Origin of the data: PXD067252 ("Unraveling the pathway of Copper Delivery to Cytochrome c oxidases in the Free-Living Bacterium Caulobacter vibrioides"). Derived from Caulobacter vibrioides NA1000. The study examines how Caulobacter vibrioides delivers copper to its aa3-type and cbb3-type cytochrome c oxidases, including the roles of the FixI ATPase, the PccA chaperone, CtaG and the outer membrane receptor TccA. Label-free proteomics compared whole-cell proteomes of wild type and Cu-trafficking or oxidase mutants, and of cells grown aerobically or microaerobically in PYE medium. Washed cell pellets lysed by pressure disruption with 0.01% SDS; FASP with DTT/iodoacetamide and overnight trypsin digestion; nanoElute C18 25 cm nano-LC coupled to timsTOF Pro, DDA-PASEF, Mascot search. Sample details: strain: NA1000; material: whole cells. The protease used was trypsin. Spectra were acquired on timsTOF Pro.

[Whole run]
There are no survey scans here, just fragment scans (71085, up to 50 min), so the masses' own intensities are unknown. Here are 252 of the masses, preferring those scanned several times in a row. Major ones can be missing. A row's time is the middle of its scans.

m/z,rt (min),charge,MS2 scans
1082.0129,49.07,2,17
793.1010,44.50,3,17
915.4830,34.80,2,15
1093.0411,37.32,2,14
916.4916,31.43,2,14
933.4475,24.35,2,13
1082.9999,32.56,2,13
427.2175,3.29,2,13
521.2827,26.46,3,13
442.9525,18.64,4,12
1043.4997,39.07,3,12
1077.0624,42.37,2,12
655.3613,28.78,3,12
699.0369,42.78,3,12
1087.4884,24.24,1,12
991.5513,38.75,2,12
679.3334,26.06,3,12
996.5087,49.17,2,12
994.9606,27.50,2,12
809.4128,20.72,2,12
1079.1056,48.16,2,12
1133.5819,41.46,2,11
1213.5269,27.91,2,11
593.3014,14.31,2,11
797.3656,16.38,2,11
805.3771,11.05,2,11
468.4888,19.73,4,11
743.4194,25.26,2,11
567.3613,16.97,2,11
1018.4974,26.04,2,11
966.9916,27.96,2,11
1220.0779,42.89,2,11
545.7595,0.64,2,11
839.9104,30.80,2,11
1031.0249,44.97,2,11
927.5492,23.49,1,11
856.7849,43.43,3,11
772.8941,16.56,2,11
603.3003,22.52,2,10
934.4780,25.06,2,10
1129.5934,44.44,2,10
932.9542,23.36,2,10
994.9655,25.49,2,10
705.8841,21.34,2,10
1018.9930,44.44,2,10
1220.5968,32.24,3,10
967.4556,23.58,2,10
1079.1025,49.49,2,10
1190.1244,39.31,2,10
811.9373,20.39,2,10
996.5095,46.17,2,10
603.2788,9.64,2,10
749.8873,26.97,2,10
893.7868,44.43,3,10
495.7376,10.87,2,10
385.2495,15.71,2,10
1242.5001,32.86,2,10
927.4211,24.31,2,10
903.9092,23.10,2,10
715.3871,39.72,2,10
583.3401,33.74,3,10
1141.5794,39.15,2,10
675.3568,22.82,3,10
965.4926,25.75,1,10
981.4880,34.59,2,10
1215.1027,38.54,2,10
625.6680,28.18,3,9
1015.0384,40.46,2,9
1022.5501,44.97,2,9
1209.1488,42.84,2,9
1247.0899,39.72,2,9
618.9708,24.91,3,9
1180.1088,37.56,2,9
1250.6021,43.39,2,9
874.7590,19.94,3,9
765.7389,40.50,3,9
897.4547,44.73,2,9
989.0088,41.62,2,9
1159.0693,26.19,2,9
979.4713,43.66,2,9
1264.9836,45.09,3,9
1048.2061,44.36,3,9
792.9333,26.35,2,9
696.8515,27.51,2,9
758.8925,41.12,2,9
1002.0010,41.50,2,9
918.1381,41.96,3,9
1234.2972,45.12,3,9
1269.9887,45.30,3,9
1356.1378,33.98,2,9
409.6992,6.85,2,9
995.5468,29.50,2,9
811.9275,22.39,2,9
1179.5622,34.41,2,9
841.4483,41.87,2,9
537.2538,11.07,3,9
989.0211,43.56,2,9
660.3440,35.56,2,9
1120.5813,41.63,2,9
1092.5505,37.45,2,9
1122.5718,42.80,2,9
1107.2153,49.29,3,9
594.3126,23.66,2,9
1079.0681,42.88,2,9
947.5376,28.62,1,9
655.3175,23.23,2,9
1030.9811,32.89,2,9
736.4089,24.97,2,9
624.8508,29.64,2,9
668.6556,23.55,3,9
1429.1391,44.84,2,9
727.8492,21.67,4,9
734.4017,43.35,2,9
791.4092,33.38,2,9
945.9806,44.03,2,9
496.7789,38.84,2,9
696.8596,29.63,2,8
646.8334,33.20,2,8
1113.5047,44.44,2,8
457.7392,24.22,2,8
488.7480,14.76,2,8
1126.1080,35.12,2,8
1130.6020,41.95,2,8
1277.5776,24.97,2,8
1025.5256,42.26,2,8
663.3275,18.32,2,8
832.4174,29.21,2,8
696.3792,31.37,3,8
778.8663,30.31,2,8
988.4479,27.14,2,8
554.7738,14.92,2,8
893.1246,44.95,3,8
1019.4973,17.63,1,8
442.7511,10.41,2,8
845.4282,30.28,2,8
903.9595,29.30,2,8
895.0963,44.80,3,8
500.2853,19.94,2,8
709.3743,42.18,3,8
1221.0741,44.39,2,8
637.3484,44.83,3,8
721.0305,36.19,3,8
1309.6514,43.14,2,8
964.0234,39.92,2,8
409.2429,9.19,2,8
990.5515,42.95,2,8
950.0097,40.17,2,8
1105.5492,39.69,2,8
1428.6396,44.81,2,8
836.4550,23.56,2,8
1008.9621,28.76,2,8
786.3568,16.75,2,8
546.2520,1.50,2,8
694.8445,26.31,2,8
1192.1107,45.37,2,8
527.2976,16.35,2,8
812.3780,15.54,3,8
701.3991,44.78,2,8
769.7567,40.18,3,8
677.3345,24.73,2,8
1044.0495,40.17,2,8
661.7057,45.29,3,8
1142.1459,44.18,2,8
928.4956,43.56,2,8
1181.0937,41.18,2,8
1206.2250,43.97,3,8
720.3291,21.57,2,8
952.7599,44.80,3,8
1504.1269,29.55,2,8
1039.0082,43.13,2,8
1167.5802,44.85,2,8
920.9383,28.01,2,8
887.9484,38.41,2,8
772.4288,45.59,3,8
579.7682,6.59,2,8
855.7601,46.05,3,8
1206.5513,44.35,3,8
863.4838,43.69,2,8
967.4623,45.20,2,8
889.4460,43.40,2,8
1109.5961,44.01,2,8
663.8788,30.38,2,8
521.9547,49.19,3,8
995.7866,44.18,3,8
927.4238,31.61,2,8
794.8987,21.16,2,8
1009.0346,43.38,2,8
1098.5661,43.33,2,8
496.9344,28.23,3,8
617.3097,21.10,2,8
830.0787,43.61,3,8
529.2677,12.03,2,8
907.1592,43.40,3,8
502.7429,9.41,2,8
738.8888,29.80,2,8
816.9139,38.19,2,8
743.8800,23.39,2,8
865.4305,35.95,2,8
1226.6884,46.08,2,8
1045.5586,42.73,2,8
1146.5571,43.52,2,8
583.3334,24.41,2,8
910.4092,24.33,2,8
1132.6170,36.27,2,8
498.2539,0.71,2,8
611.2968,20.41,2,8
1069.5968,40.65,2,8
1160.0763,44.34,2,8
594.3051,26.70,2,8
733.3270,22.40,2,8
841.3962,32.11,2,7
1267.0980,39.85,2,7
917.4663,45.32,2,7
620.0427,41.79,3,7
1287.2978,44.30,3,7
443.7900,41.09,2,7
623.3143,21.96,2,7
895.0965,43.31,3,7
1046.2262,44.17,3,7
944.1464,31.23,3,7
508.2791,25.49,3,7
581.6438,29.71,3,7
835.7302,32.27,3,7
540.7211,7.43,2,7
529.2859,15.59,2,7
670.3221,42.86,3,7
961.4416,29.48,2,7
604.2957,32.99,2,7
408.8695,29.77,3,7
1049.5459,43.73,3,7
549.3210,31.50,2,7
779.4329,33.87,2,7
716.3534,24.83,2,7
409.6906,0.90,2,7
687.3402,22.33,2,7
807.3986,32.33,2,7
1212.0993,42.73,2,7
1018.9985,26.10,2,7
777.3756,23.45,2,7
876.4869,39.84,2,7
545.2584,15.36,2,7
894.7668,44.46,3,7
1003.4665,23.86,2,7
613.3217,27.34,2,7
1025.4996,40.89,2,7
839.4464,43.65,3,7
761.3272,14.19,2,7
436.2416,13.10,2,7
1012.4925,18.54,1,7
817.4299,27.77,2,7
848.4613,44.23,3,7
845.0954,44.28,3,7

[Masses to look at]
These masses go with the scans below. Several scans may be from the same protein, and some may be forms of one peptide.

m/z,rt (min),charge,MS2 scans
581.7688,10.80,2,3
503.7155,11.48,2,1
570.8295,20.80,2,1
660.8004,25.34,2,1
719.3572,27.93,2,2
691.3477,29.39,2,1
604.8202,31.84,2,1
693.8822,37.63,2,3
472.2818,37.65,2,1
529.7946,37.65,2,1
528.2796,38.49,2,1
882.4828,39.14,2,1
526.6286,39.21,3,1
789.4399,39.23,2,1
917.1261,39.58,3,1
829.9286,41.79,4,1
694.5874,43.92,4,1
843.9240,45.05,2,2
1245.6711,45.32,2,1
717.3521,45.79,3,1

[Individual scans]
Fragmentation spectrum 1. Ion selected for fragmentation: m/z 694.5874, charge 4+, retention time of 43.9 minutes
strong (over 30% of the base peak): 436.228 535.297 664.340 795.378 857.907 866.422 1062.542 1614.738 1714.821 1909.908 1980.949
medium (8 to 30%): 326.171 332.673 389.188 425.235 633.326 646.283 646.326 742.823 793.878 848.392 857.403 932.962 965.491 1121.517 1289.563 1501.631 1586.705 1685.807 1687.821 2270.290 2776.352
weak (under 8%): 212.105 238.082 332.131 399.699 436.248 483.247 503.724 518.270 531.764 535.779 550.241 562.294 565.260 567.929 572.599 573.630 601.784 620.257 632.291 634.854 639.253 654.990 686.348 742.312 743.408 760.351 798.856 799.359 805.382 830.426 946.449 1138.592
Putative peptide: EAGAGHDGTWVAHPDLVPVAMEVFNR (confidence 0.90)
Marked peaks: [(326.171, "internal-PDL"), (332.673, "y5++"), (389.188, "y6-H2O++"), (425.235, "internal-PDLV"), (436.228, "y3"), (483.247, "y8++"), (518.270, "y4-NH3"), (531.764, "y9++"), (535.297, "y4"), (646.326, "y5-H2O"), (664.340, "y5"), (686.348, "y12-H2O++"), (742.312, "b15-H2O++"), (795.378, "y6"), (798.856, "b16-H2O++"), (799.359, "b16-H2O++ isotope"), (848.392, "y7-H2O"), (857.403, "b17++"), (857.907, "b17++ isotope"), (866.422, "y7"), (946.449, "b19-H2O++"), (965.491, "y8"), (1062.542, "y9"), (1289.563, "b13"), (1501.631, "b15"), (1614.738, "b16"), (1909.908, "b19"), (1980.949, "b20")]

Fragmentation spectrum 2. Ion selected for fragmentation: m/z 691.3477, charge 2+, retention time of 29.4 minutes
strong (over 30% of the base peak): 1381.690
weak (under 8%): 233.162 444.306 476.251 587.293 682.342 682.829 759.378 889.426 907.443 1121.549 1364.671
Putative peptide: LFSQEMSDLRR (confidence 0.85)
Marked peaks: [(233.162, "a2"), (444.306, "y3"), (476.251, "b4"), (587.293, "b5-H2O"), (682.342, "p-H2O++"), (682.829, "p-NH3++"), (759.378, "y6-H2O"), (889.426, "y7-NH3"), (1121.549, "y9"), (1381.690, "p")]

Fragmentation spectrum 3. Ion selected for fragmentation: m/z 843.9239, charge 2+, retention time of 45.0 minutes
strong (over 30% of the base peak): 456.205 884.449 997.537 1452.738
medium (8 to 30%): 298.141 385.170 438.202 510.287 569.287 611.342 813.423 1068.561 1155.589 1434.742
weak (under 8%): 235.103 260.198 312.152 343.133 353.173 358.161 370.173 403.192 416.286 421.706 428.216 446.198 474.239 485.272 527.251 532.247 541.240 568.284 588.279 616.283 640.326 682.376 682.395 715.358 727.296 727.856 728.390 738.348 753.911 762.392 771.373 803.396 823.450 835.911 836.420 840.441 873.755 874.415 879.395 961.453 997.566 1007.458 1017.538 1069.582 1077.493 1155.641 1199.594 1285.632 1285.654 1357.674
Putative peptide: YAPAESAIAMATSYLK (confidence 0.99)
Marked peaks: [(260.198, "y2"), (298.141, "internal-PAE"), (385.170, "internal-PAES"), (403.192, "b4"), (456.205, "internal-PAESA"), (510.287, "y4"), (532.247, "b5"), (611.342, "y5"), (682.376, "y6"), (762.392, "y15++"), (803.396, "b8"), (813.423, "y7"), (874.415, "b9"), (884.449, "y8"), (997.537, "y9"), (1068.561, "y10"), (1155.589, "y11"), (1434.742, "y14-H2O"), (1452.738, "y14")]

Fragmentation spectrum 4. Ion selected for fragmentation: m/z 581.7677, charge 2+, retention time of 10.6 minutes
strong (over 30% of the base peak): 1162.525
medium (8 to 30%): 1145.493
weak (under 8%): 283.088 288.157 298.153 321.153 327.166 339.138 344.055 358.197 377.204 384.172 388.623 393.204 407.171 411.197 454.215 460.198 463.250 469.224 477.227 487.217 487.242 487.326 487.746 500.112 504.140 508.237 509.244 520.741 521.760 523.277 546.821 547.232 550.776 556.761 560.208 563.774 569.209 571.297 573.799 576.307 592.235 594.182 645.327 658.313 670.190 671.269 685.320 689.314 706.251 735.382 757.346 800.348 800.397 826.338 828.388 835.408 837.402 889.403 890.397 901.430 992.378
Putative peptide: RAEEAEAAC(cam)R (confidence 0.90)
Marked peaks: [(460.198, "y4-NH3"), (477.227, "y4"), (757.346, "b7"), (828.388, "b8"), (1162.525, "p")]

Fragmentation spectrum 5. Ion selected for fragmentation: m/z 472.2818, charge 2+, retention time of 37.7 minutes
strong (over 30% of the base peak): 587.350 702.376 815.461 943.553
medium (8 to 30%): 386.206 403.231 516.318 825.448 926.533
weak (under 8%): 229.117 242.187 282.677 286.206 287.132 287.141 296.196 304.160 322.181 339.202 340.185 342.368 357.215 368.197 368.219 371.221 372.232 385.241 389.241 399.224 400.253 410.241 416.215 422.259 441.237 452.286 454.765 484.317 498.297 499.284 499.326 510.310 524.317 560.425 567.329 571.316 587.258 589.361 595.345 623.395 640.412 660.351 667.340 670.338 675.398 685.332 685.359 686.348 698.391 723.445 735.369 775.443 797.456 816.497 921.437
Putative peptide: KLDAIVER (confidence 0.99)
Marked peaks: [(229.117, "internal-LD"), (242.187, "b2"), (287.132, "y2-NH3"), (304.160, "y2"), (339.202, "b3-H2O"), (340.185, "b3-NH3"), (357.215, "b3"), (386.206, "y3-NH3"), (399.224, "y7-H2O++"), (403.231, "y3"), (410.241, "b4-H2O"), (498.297, "y4-H2O"), (499.284, "y4-NH3"), (516.318, "y4"), (524.317, "b5-NH3"), (587.350, "y5"), (640.412, "b6"), (685.359, "y6-NH3"), (702.376, "y6"), (797.456, "y7-H2O"), (815.461, "y7")]

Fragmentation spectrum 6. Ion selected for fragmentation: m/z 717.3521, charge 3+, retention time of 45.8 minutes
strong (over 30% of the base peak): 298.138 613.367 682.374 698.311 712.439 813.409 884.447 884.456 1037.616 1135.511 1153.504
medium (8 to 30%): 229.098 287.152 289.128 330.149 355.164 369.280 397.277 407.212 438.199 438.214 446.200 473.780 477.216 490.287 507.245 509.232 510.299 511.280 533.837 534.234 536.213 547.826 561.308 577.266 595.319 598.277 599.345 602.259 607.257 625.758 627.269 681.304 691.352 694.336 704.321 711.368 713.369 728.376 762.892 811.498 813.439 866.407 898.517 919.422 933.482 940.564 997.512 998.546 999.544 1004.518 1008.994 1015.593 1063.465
Relative to scan 3, this peptide measures about 463.20 Da heavier. The peaks in common include that scan's y4, y6, y7 and y8. Shifted by that mass: that scan's b4 to 866.407 (b9 here).
Putative peptide: TGSAFYAPAESAIAMATSYLK (confidence 0.90)
Marked peaks: [(298.138, "internal-PAE"), (407.212, "y7++"), (446.200, "b5-H2O"), (510.299, "y4"), (627.269, "b6"), (682.374, "y6"), (698.311, "b7"), (813.409, "y7"), (866.407, "b9"), (884.456, "y8"), (1135.511, "b12-H2O"), (1153.504, "b12")]

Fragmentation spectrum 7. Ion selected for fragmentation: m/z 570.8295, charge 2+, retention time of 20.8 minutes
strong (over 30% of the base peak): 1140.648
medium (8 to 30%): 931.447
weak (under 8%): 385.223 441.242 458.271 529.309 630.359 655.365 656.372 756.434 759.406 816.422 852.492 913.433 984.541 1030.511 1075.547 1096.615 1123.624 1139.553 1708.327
Putative peptide: RVEITGPVNR (confidence 0.90)
Marked peaks: [(385.223, "b3"), (656.372, "b6"), (756.434, "y7"), (852.492, "b8"), (984.541, "y9"), (1140.648, "p")]

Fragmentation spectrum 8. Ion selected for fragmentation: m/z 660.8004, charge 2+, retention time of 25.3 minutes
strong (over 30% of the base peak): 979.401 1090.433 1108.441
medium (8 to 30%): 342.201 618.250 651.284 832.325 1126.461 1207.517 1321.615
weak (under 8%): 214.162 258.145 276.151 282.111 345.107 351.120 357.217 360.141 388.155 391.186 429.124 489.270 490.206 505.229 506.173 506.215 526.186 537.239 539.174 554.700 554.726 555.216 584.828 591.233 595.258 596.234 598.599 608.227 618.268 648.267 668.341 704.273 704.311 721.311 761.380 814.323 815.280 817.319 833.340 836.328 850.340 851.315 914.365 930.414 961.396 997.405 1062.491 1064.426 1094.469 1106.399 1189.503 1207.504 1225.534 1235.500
Putative peptide: unknown

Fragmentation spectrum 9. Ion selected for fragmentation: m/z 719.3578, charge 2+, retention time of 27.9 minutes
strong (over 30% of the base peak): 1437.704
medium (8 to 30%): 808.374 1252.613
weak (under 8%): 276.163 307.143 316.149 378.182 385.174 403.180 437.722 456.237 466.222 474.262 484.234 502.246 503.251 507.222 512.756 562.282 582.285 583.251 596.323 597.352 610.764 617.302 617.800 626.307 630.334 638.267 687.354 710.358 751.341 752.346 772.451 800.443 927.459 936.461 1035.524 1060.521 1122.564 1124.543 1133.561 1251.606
Putative peptide: SVESVKGLMEAC(cam)K (confidence 0.99)
Marked peaks: [(307.143, "y2"), (316.149, "b3"), (378.182, "y3"), (385.174, "b4-H2O"), (403.180, "b4"), (484.234, "b5-H2O"), (502.246, "b5"), (507.222, "y4"), (617.302, "y11-H2O++"), (617.800, "y11-NH3++"), (626.307, "y11++"), (630.334, "b6"), (638.267, "y5"), (687.354, "b7"), (710.358, "p-H2O++"), (751.341, "y6"), (772.451, "a8"), (800.443, "b8"), (808.374, "y7"), (936.461, "y8"), (1035.524, "y9"), (1060.521, "b10"), (1122.564, "y10"), (1251.606, "y11"), (1437.704, "p")]

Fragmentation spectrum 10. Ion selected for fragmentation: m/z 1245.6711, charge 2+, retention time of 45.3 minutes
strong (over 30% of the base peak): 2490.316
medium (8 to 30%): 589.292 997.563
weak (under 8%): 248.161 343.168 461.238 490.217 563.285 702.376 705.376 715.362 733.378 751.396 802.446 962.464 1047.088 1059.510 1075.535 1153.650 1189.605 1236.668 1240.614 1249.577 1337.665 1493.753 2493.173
Putative peptide: LTGQYGLNDLYVGVPVVIGAGGAEK (confidence 0.90)
Marked peaks: [(461.238, "y5"), (563.285, "b5"), (589.292, "y7"), (702.376, "y8"), (733.378, "b7"), (962.464, "b9"), (997.563, "y11"), (1075.535, "b10"), (1153.650, "y13"), (1236.668, "p-H2O++"), (1337.665, "b12"), (1493.753, "b14"), (2490.316, "p")]

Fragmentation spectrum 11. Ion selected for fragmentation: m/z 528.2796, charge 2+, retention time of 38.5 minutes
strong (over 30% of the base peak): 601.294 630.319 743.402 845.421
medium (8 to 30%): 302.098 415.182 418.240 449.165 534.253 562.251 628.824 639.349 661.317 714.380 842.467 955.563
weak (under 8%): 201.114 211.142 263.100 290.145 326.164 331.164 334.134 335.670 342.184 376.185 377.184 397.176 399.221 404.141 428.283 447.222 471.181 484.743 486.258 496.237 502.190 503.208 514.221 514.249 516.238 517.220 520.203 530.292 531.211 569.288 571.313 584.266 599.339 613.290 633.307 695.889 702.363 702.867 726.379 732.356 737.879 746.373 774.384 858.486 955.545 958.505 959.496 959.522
Putative peptide: PIMLPEEAR (confidence 0.98)
Marked peaks: [(211.142, "b2"), (342.184, "b3"), (584.266, "y5-NH3"), (601.294, "y5"), (714.380, "y6"), (845.421, "y7"), (958.505, "y8")]

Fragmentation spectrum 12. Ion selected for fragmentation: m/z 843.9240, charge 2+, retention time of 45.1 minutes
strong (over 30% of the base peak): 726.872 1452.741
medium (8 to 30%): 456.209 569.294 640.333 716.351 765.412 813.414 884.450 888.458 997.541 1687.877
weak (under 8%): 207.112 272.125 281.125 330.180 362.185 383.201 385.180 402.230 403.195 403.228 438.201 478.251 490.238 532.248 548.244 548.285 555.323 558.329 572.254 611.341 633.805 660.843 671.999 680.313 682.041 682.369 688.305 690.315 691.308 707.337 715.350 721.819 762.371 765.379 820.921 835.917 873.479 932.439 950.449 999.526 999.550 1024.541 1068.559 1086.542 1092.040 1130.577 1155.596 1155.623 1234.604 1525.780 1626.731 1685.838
Same precursor as scan 3 and at about the same time. Recurring here: that scan's y5, y6, y7, y8, y9, y10, y11 and y14.
Putative peptide: YAPAESAIAMATSYLK (confidence 0.99)
Marked peaks: [(207.112, "a2"), (385.180, "b4-H2O"), (403.195, "b4"), (456.209, "internal-PAESA"), (532.248, "b5"), (569.294, "y11-H2O++"), (611.341, "y5"), (682.369, "y6"), (690.315, "b7"), (726.872, "y14++"), (813.414, "y7"), (884.450, "y8"), (997.541, "y9"), (1068.559, "y10"), (1155.596, "y11"), (1452.741, "y14")]

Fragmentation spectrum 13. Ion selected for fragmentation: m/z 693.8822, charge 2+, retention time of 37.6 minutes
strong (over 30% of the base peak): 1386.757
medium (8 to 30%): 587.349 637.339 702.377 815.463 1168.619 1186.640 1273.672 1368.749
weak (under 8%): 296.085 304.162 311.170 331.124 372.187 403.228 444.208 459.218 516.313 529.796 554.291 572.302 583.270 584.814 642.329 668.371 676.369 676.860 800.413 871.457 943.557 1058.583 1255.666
Compared with scan 5, this peptide measures about 443.20 Da heavier. Recurring here: that scan's y2, y3, y4, y5, y6 and y7. Moved by the same mass: that scan's b3 to 800.413 (b7 here).
Putative peptide: LSQDKLDAIVER (confidence 0.99)
Marked peaks: [(304.162, "y2"), (311.170, "b3-H2O"), (331.124, "internal-SQD"), (372.187, "internal-QDK"), (403.228, "y3"), (444.208, "b4"), (459.218, "internal-SQDK"), (516.313, "y4"), (529.796, "y9++"), (554.291, "b5-H2O"), (572.302, "b5"), (584.814, "y10-H2O++"), (587.349, "y5"), (637.339, "y11++"), (702.377, "y6"), (800.413, "b7"), (815.463, "y7"), (871.457, "b8"), (943.557, "y8"), (1058.583, "y9"), (1186.640, "y10"), (1255.666, "y11-H2O"), (1273.672, "y11"), (1386.757, "p")]

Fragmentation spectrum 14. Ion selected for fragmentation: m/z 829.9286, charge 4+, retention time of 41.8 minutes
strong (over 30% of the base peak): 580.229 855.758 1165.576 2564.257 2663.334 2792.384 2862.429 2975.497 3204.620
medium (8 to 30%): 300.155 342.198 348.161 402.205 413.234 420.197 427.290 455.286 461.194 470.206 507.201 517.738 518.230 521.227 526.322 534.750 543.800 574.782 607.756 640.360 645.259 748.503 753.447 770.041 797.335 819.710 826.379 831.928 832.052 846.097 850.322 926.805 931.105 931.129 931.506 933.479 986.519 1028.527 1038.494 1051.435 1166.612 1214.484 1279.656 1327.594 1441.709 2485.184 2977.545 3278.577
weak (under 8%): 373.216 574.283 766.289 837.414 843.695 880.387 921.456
Putative peptide: LDLLAQVGVTPDRVDPADIDETPLRDETPR (confidence 0.60)
Marked peaks: [(300.155, "internal-ADI"), (342.198, "b3"), (373.216, "y3"), (427.290, "a4"), (455.286, "b4"), (526.322, "b5"), (753.447, "b7"), (931.129, "y25+++"), (986.519, "b19-NH3++"), (1441.709, "y12"), (2564.257, "y23"), (2663.334, "y24"), (2862.429, "y26"), (2975.497, "y27")]

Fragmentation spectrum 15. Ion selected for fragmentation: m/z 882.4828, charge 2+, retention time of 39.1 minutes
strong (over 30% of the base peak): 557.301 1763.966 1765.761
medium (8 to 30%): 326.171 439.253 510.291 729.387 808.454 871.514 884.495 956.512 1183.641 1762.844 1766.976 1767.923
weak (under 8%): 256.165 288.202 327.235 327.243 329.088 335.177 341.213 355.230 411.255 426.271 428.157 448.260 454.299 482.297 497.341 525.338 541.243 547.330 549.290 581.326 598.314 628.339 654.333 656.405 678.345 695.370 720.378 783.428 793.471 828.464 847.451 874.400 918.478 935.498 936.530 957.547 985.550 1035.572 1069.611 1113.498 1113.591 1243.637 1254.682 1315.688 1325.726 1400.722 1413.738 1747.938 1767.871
Putative peptide: PLDIAANIQVTAPVEGR (confidence 0.99)
Marked peaks: [(256.165, "internal-IAA"), (326.171, "b3"), (439.253, "b4"), (482.297, "a5"), (510.291, "b5"), (557.301, "y5"), (581.326, "b6"), (628.339, "y6"), (678.345, "b7-NH3"), (695.370, "b7"), (729.387, "y7"), (808.454, "b8"), (828.464, "y8"), (956.512, "y9"), (1035.572, "b10"), (1183.641, "y11"), (1254.682, "y12"), (1325.726, "y13"), (1763.966, "p")]

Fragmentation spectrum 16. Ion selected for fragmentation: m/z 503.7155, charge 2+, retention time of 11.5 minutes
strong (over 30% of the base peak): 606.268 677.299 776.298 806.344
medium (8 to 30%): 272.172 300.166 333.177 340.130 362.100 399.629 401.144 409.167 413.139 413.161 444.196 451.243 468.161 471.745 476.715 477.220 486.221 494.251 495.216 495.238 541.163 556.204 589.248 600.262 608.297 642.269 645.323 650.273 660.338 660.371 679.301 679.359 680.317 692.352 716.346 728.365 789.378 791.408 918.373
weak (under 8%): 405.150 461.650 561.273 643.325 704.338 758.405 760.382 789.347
Putative peptide: AEEAEAAC(cam)R (confidence 0.99)
Marked peaks: [(477.220, "y4"), (589.248, "y5-NH3"), (606.268, "y5"), (677.299, "y6"), (806.344, "y7"), (918.373, "y8-NH3")]

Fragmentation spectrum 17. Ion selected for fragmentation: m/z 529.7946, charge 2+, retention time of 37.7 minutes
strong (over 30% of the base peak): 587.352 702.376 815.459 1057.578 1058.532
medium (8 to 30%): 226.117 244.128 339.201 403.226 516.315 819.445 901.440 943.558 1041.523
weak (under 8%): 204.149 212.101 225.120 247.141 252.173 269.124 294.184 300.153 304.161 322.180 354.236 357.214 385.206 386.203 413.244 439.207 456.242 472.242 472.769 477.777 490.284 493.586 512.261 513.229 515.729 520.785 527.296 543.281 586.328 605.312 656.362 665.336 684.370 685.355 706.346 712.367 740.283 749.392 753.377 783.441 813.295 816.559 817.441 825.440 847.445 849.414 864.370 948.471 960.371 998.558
Against scan 5, this peptide measures about 115.03 Da heavier. Recurring here: scan 5's y2, y3, y4, y5, y6 and y7. Moved by the same mass: that scan's b2 to 357.214 (b3 here), b3 to 472.242 (b4 here).
Putative peptide: DKLDAIVER (confidence 0.99)
Marked peaks: [(226.117, "b2-H2O"), (244.128, "b2"), (294.184, "y5++"), (304.161, "y2"), (339.201, "b3-H2O"), (357.214, "b3"), (386.203, "y3-NH3"), (403.226, "y3"), (472.242, "b4"), (516.315, "y4"), (520.785, "p-H2O++"), (543.281, "b5"), (587.352, "y5"), (656.362, "b6"), (684.370, "y6-H2O"), (685.355, "y6-NH3"), (702.376, "y6"), (815.459, "y7"), (943.558, "y8")]

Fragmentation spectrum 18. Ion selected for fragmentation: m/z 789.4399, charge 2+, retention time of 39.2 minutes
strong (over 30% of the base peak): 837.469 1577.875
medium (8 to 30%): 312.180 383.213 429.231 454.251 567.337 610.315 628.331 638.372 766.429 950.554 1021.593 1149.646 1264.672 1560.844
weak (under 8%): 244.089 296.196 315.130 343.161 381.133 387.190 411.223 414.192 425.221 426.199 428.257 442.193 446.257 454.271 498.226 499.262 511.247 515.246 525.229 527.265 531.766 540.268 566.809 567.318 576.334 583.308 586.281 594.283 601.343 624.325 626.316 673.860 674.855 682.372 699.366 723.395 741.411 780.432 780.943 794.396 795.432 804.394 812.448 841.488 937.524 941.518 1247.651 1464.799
Putative peptide: LTVDQALAQAIAAHR (confidence 0.99)
Marked peaks: [(296.196, "b3-H2O"), (312.180, "y2"), (315.130, "internal-DQA"), (343.161, "internal-VDQ"), (383.213, "y3"), (411.223, "b4-H2O"), (429.231, "b4"), (454.251, "y4"), (540.268, "b5-NH3"), (566.809, "y11-NH3++"), (567.337, "y5"), (610.315, "b6-H2O"), (624.325, "y12-NH3++"), (628.331, "b6"), (638.372, "y6"), (673.860, "y13-NH3++"), (682.372, "y13++"), (723.395, "b7-H2O"), (741.411, "b7"), (766.429, "y7"), (780.432, "p-H2O++"), (795.432, "b8-NH3"), (812.448, "b8"), (837.469, "y8"), (950.554, "y9"), (1021.593, "y10"), (1149.646, "y11"), (1247.651, "y12-NH3"), (1264.672, "y12"), (1464.799, "y14"), (1577.875, "p")]

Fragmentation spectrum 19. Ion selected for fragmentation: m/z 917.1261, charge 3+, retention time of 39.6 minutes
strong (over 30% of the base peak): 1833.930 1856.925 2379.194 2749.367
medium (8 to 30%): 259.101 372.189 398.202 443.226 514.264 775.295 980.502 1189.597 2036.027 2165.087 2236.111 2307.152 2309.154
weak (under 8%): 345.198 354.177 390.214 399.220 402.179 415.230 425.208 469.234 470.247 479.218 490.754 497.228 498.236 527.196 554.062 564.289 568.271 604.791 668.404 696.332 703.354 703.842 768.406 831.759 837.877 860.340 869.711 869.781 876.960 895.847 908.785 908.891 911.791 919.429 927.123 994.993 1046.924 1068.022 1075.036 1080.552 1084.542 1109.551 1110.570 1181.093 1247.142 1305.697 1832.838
Putative peptide: SGNLAAAESQAHALTLSFPNHELGWK (confidence 0.90)
Marked peaks: [(259.101, "b3"), (354.177, "b4-H2O"), (372.189, "b4"), (390.214, "y3"), (415.230, "a5"), (425.208, "b5-H2O"), (443.226, "b5"), (490.754, "y8++"), (497.228, "b6-NH3"), (514.264, "b6"), (564.289, "y9++"), (568.271, "b7-NH3"), (604.791, "b13++"), (696.332, "b8-H2O"), (768.406, "b16++"), (980.502, "y8"), (1109.551, "y9-H2O"), (1181.093, "y22-NH3++"), (1189.597, "y22++"), (2036.027, "y18"), (2165.087, "y19"), (2236.111, "y20"), (2307.152, "y21"), (2749.367, "p")]

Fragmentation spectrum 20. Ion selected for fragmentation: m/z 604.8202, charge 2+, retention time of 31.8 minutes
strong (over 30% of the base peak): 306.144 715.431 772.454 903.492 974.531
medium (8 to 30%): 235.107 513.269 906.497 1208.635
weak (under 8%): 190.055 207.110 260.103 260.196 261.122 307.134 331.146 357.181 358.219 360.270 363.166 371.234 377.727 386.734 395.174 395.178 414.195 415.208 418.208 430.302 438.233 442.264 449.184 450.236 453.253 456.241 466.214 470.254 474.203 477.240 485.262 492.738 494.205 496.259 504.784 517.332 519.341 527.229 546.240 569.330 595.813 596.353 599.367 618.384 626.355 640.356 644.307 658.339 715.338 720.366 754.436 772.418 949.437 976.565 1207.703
Putative peptide: AYAMGPTSAVLK (confidence 0.99)
Marked peaks: [(207.110, "a2"), (235.107, "b2"), (260.103, "internal-AMG"), (260.196, "y2"), (306.144, "b3"), (358.219, "y7++"), (377.727, "y8-H2O++"), (386.734, "y8++"), (430.302, "y4"), (456.241, "internal-PTSAV"), (466.214, "a5"), (494.205, "b5"), (517.332, "y5"), (569.330, "internal-PTSAVL"), (595.813, "p-H2O++"), (618.384, "y6"), (715.431, "y7"), (754.436, "y8-H2O"), (772.454, "y8"), (903.492, "y9"), (949.437, "b10"), (974.531, "y10"), (1208.635, "p")]

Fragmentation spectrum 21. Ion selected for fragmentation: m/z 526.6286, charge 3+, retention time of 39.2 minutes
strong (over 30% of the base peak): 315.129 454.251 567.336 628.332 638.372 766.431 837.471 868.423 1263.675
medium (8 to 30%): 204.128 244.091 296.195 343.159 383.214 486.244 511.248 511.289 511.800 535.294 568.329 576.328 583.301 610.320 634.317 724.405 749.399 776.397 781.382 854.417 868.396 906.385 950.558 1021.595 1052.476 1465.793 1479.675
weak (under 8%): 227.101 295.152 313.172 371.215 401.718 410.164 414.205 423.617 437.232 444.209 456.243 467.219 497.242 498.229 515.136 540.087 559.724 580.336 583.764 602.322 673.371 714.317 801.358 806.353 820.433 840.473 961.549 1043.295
The same neutral mass as scan 18, at another charge and at about the same time. Shared peaks include scan 18's y3, y4, y5, y6, y7, y8, y9 and y10.
Putative peptide: LTVDQALAQAIAAHR (confidence 0.99)
Marked peaks: [(244.091, "internal-DQ"), (295.152, "y2-NH3"), (296.195, "b3-H2O"), (315.129, "internal-DQA"), (343.159, "internal-VDQ"), (383.214, "y3"), (437.232, "y4-NH3"), (444.209, "internal-TVDQ"), (454.251, "y4"), (567.336, "y5"), (610.320, "b6-H2O"), (628.332, "b6"), (638.372, "y6"), (673.371, "y13-H2O++"), (749.399, "y7-NH3"), (766.431, "y7"), (820.433, "y8-NH3"), (837.471, "y8"), (950.558, "y9"), (1021.595, "y10")]

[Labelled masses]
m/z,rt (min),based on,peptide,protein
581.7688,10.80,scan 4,RAEEAEAAC(cam)R,protein O-GlcNAc transferase (A0A0H3C4I9)
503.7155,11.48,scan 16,AEEAEAAC(cam)R,protein O-GlcNAc transferase (A0A0H3C4I9)
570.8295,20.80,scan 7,RVEITGPVNR,Malate synthase (A0A0H3C7J5)
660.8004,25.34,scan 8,unknown,-
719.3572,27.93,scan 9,SVESVKGLMEAC(cam)K,mdh
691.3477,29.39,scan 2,LFSQEMSDLRR,Malate synthase (A0A0H3C7J5)
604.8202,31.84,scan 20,AYAMGPTSAVLK,Malate synthase (A0A0H3C7J5)
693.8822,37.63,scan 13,LSQDKLDAIVER,mdh
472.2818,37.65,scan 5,KLDAIVER,mdh
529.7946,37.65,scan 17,DKLDAIVER,mdh
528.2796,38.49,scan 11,PIMLPEEAR,CCNA_00107
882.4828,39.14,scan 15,PLDIAANIQVTAPVEGR,Malate synthase (A0A0H3C7J5)
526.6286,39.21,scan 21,LTVDQALAQAIAAHR,protein O-GlcNAc transferase (A0A0H3C4I9)
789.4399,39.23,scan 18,LTVDQALAQAIAAHR,protein O-GlcNAc transferase (A0A0H3C4I9)
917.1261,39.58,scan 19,SGNLAAAESQAHALTLSFPNHELGWK,protein O-GlcNAc transferase (A0A0H3C4I9)
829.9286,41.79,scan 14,LDLLAQVGVTPDRVDPADIDETPLRDETPR (uncertain),"CC_2342, if the peptide is right"
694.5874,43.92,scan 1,EAGAGHDGTWVAHPDLVPVAMEVFNR,Malate synthase (A0A0H3C7J5)
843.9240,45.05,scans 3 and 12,YAPAESAIAMATSYLK,mdh
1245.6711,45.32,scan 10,LTGQYGLNDLYVGVPVVIGAGGAEK,mdh
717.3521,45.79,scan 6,TGSAFYAPAESAIAMATSYLK,mdh

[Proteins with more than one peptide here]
- Scans 1, 2, 7, 15 and 20: 5 peptides of Malate synthase (CCNA_01843, A0A0H3C7J5). These scans cover residues 2-18, 89-98, 152-163, 356-381 and 480-490 of its 525 residues.
- Scans 3, 5, 6, 9, 10, 12, 13 and 17: 7 peptides of Malate dehydrogenase (mdh, B8GVT2). These scans cover residues 203-214, 228-248, 260-284 and 301-313 of its 320 residues.
- Scans 4, 16, 18, 19 and 21: 4 peptides of protein O-GlcNAc transferase (CCNA_00118, A0A0H3C4I9). These scans cover residues 3-17, 136-161 and 206-215 of its 747 residues.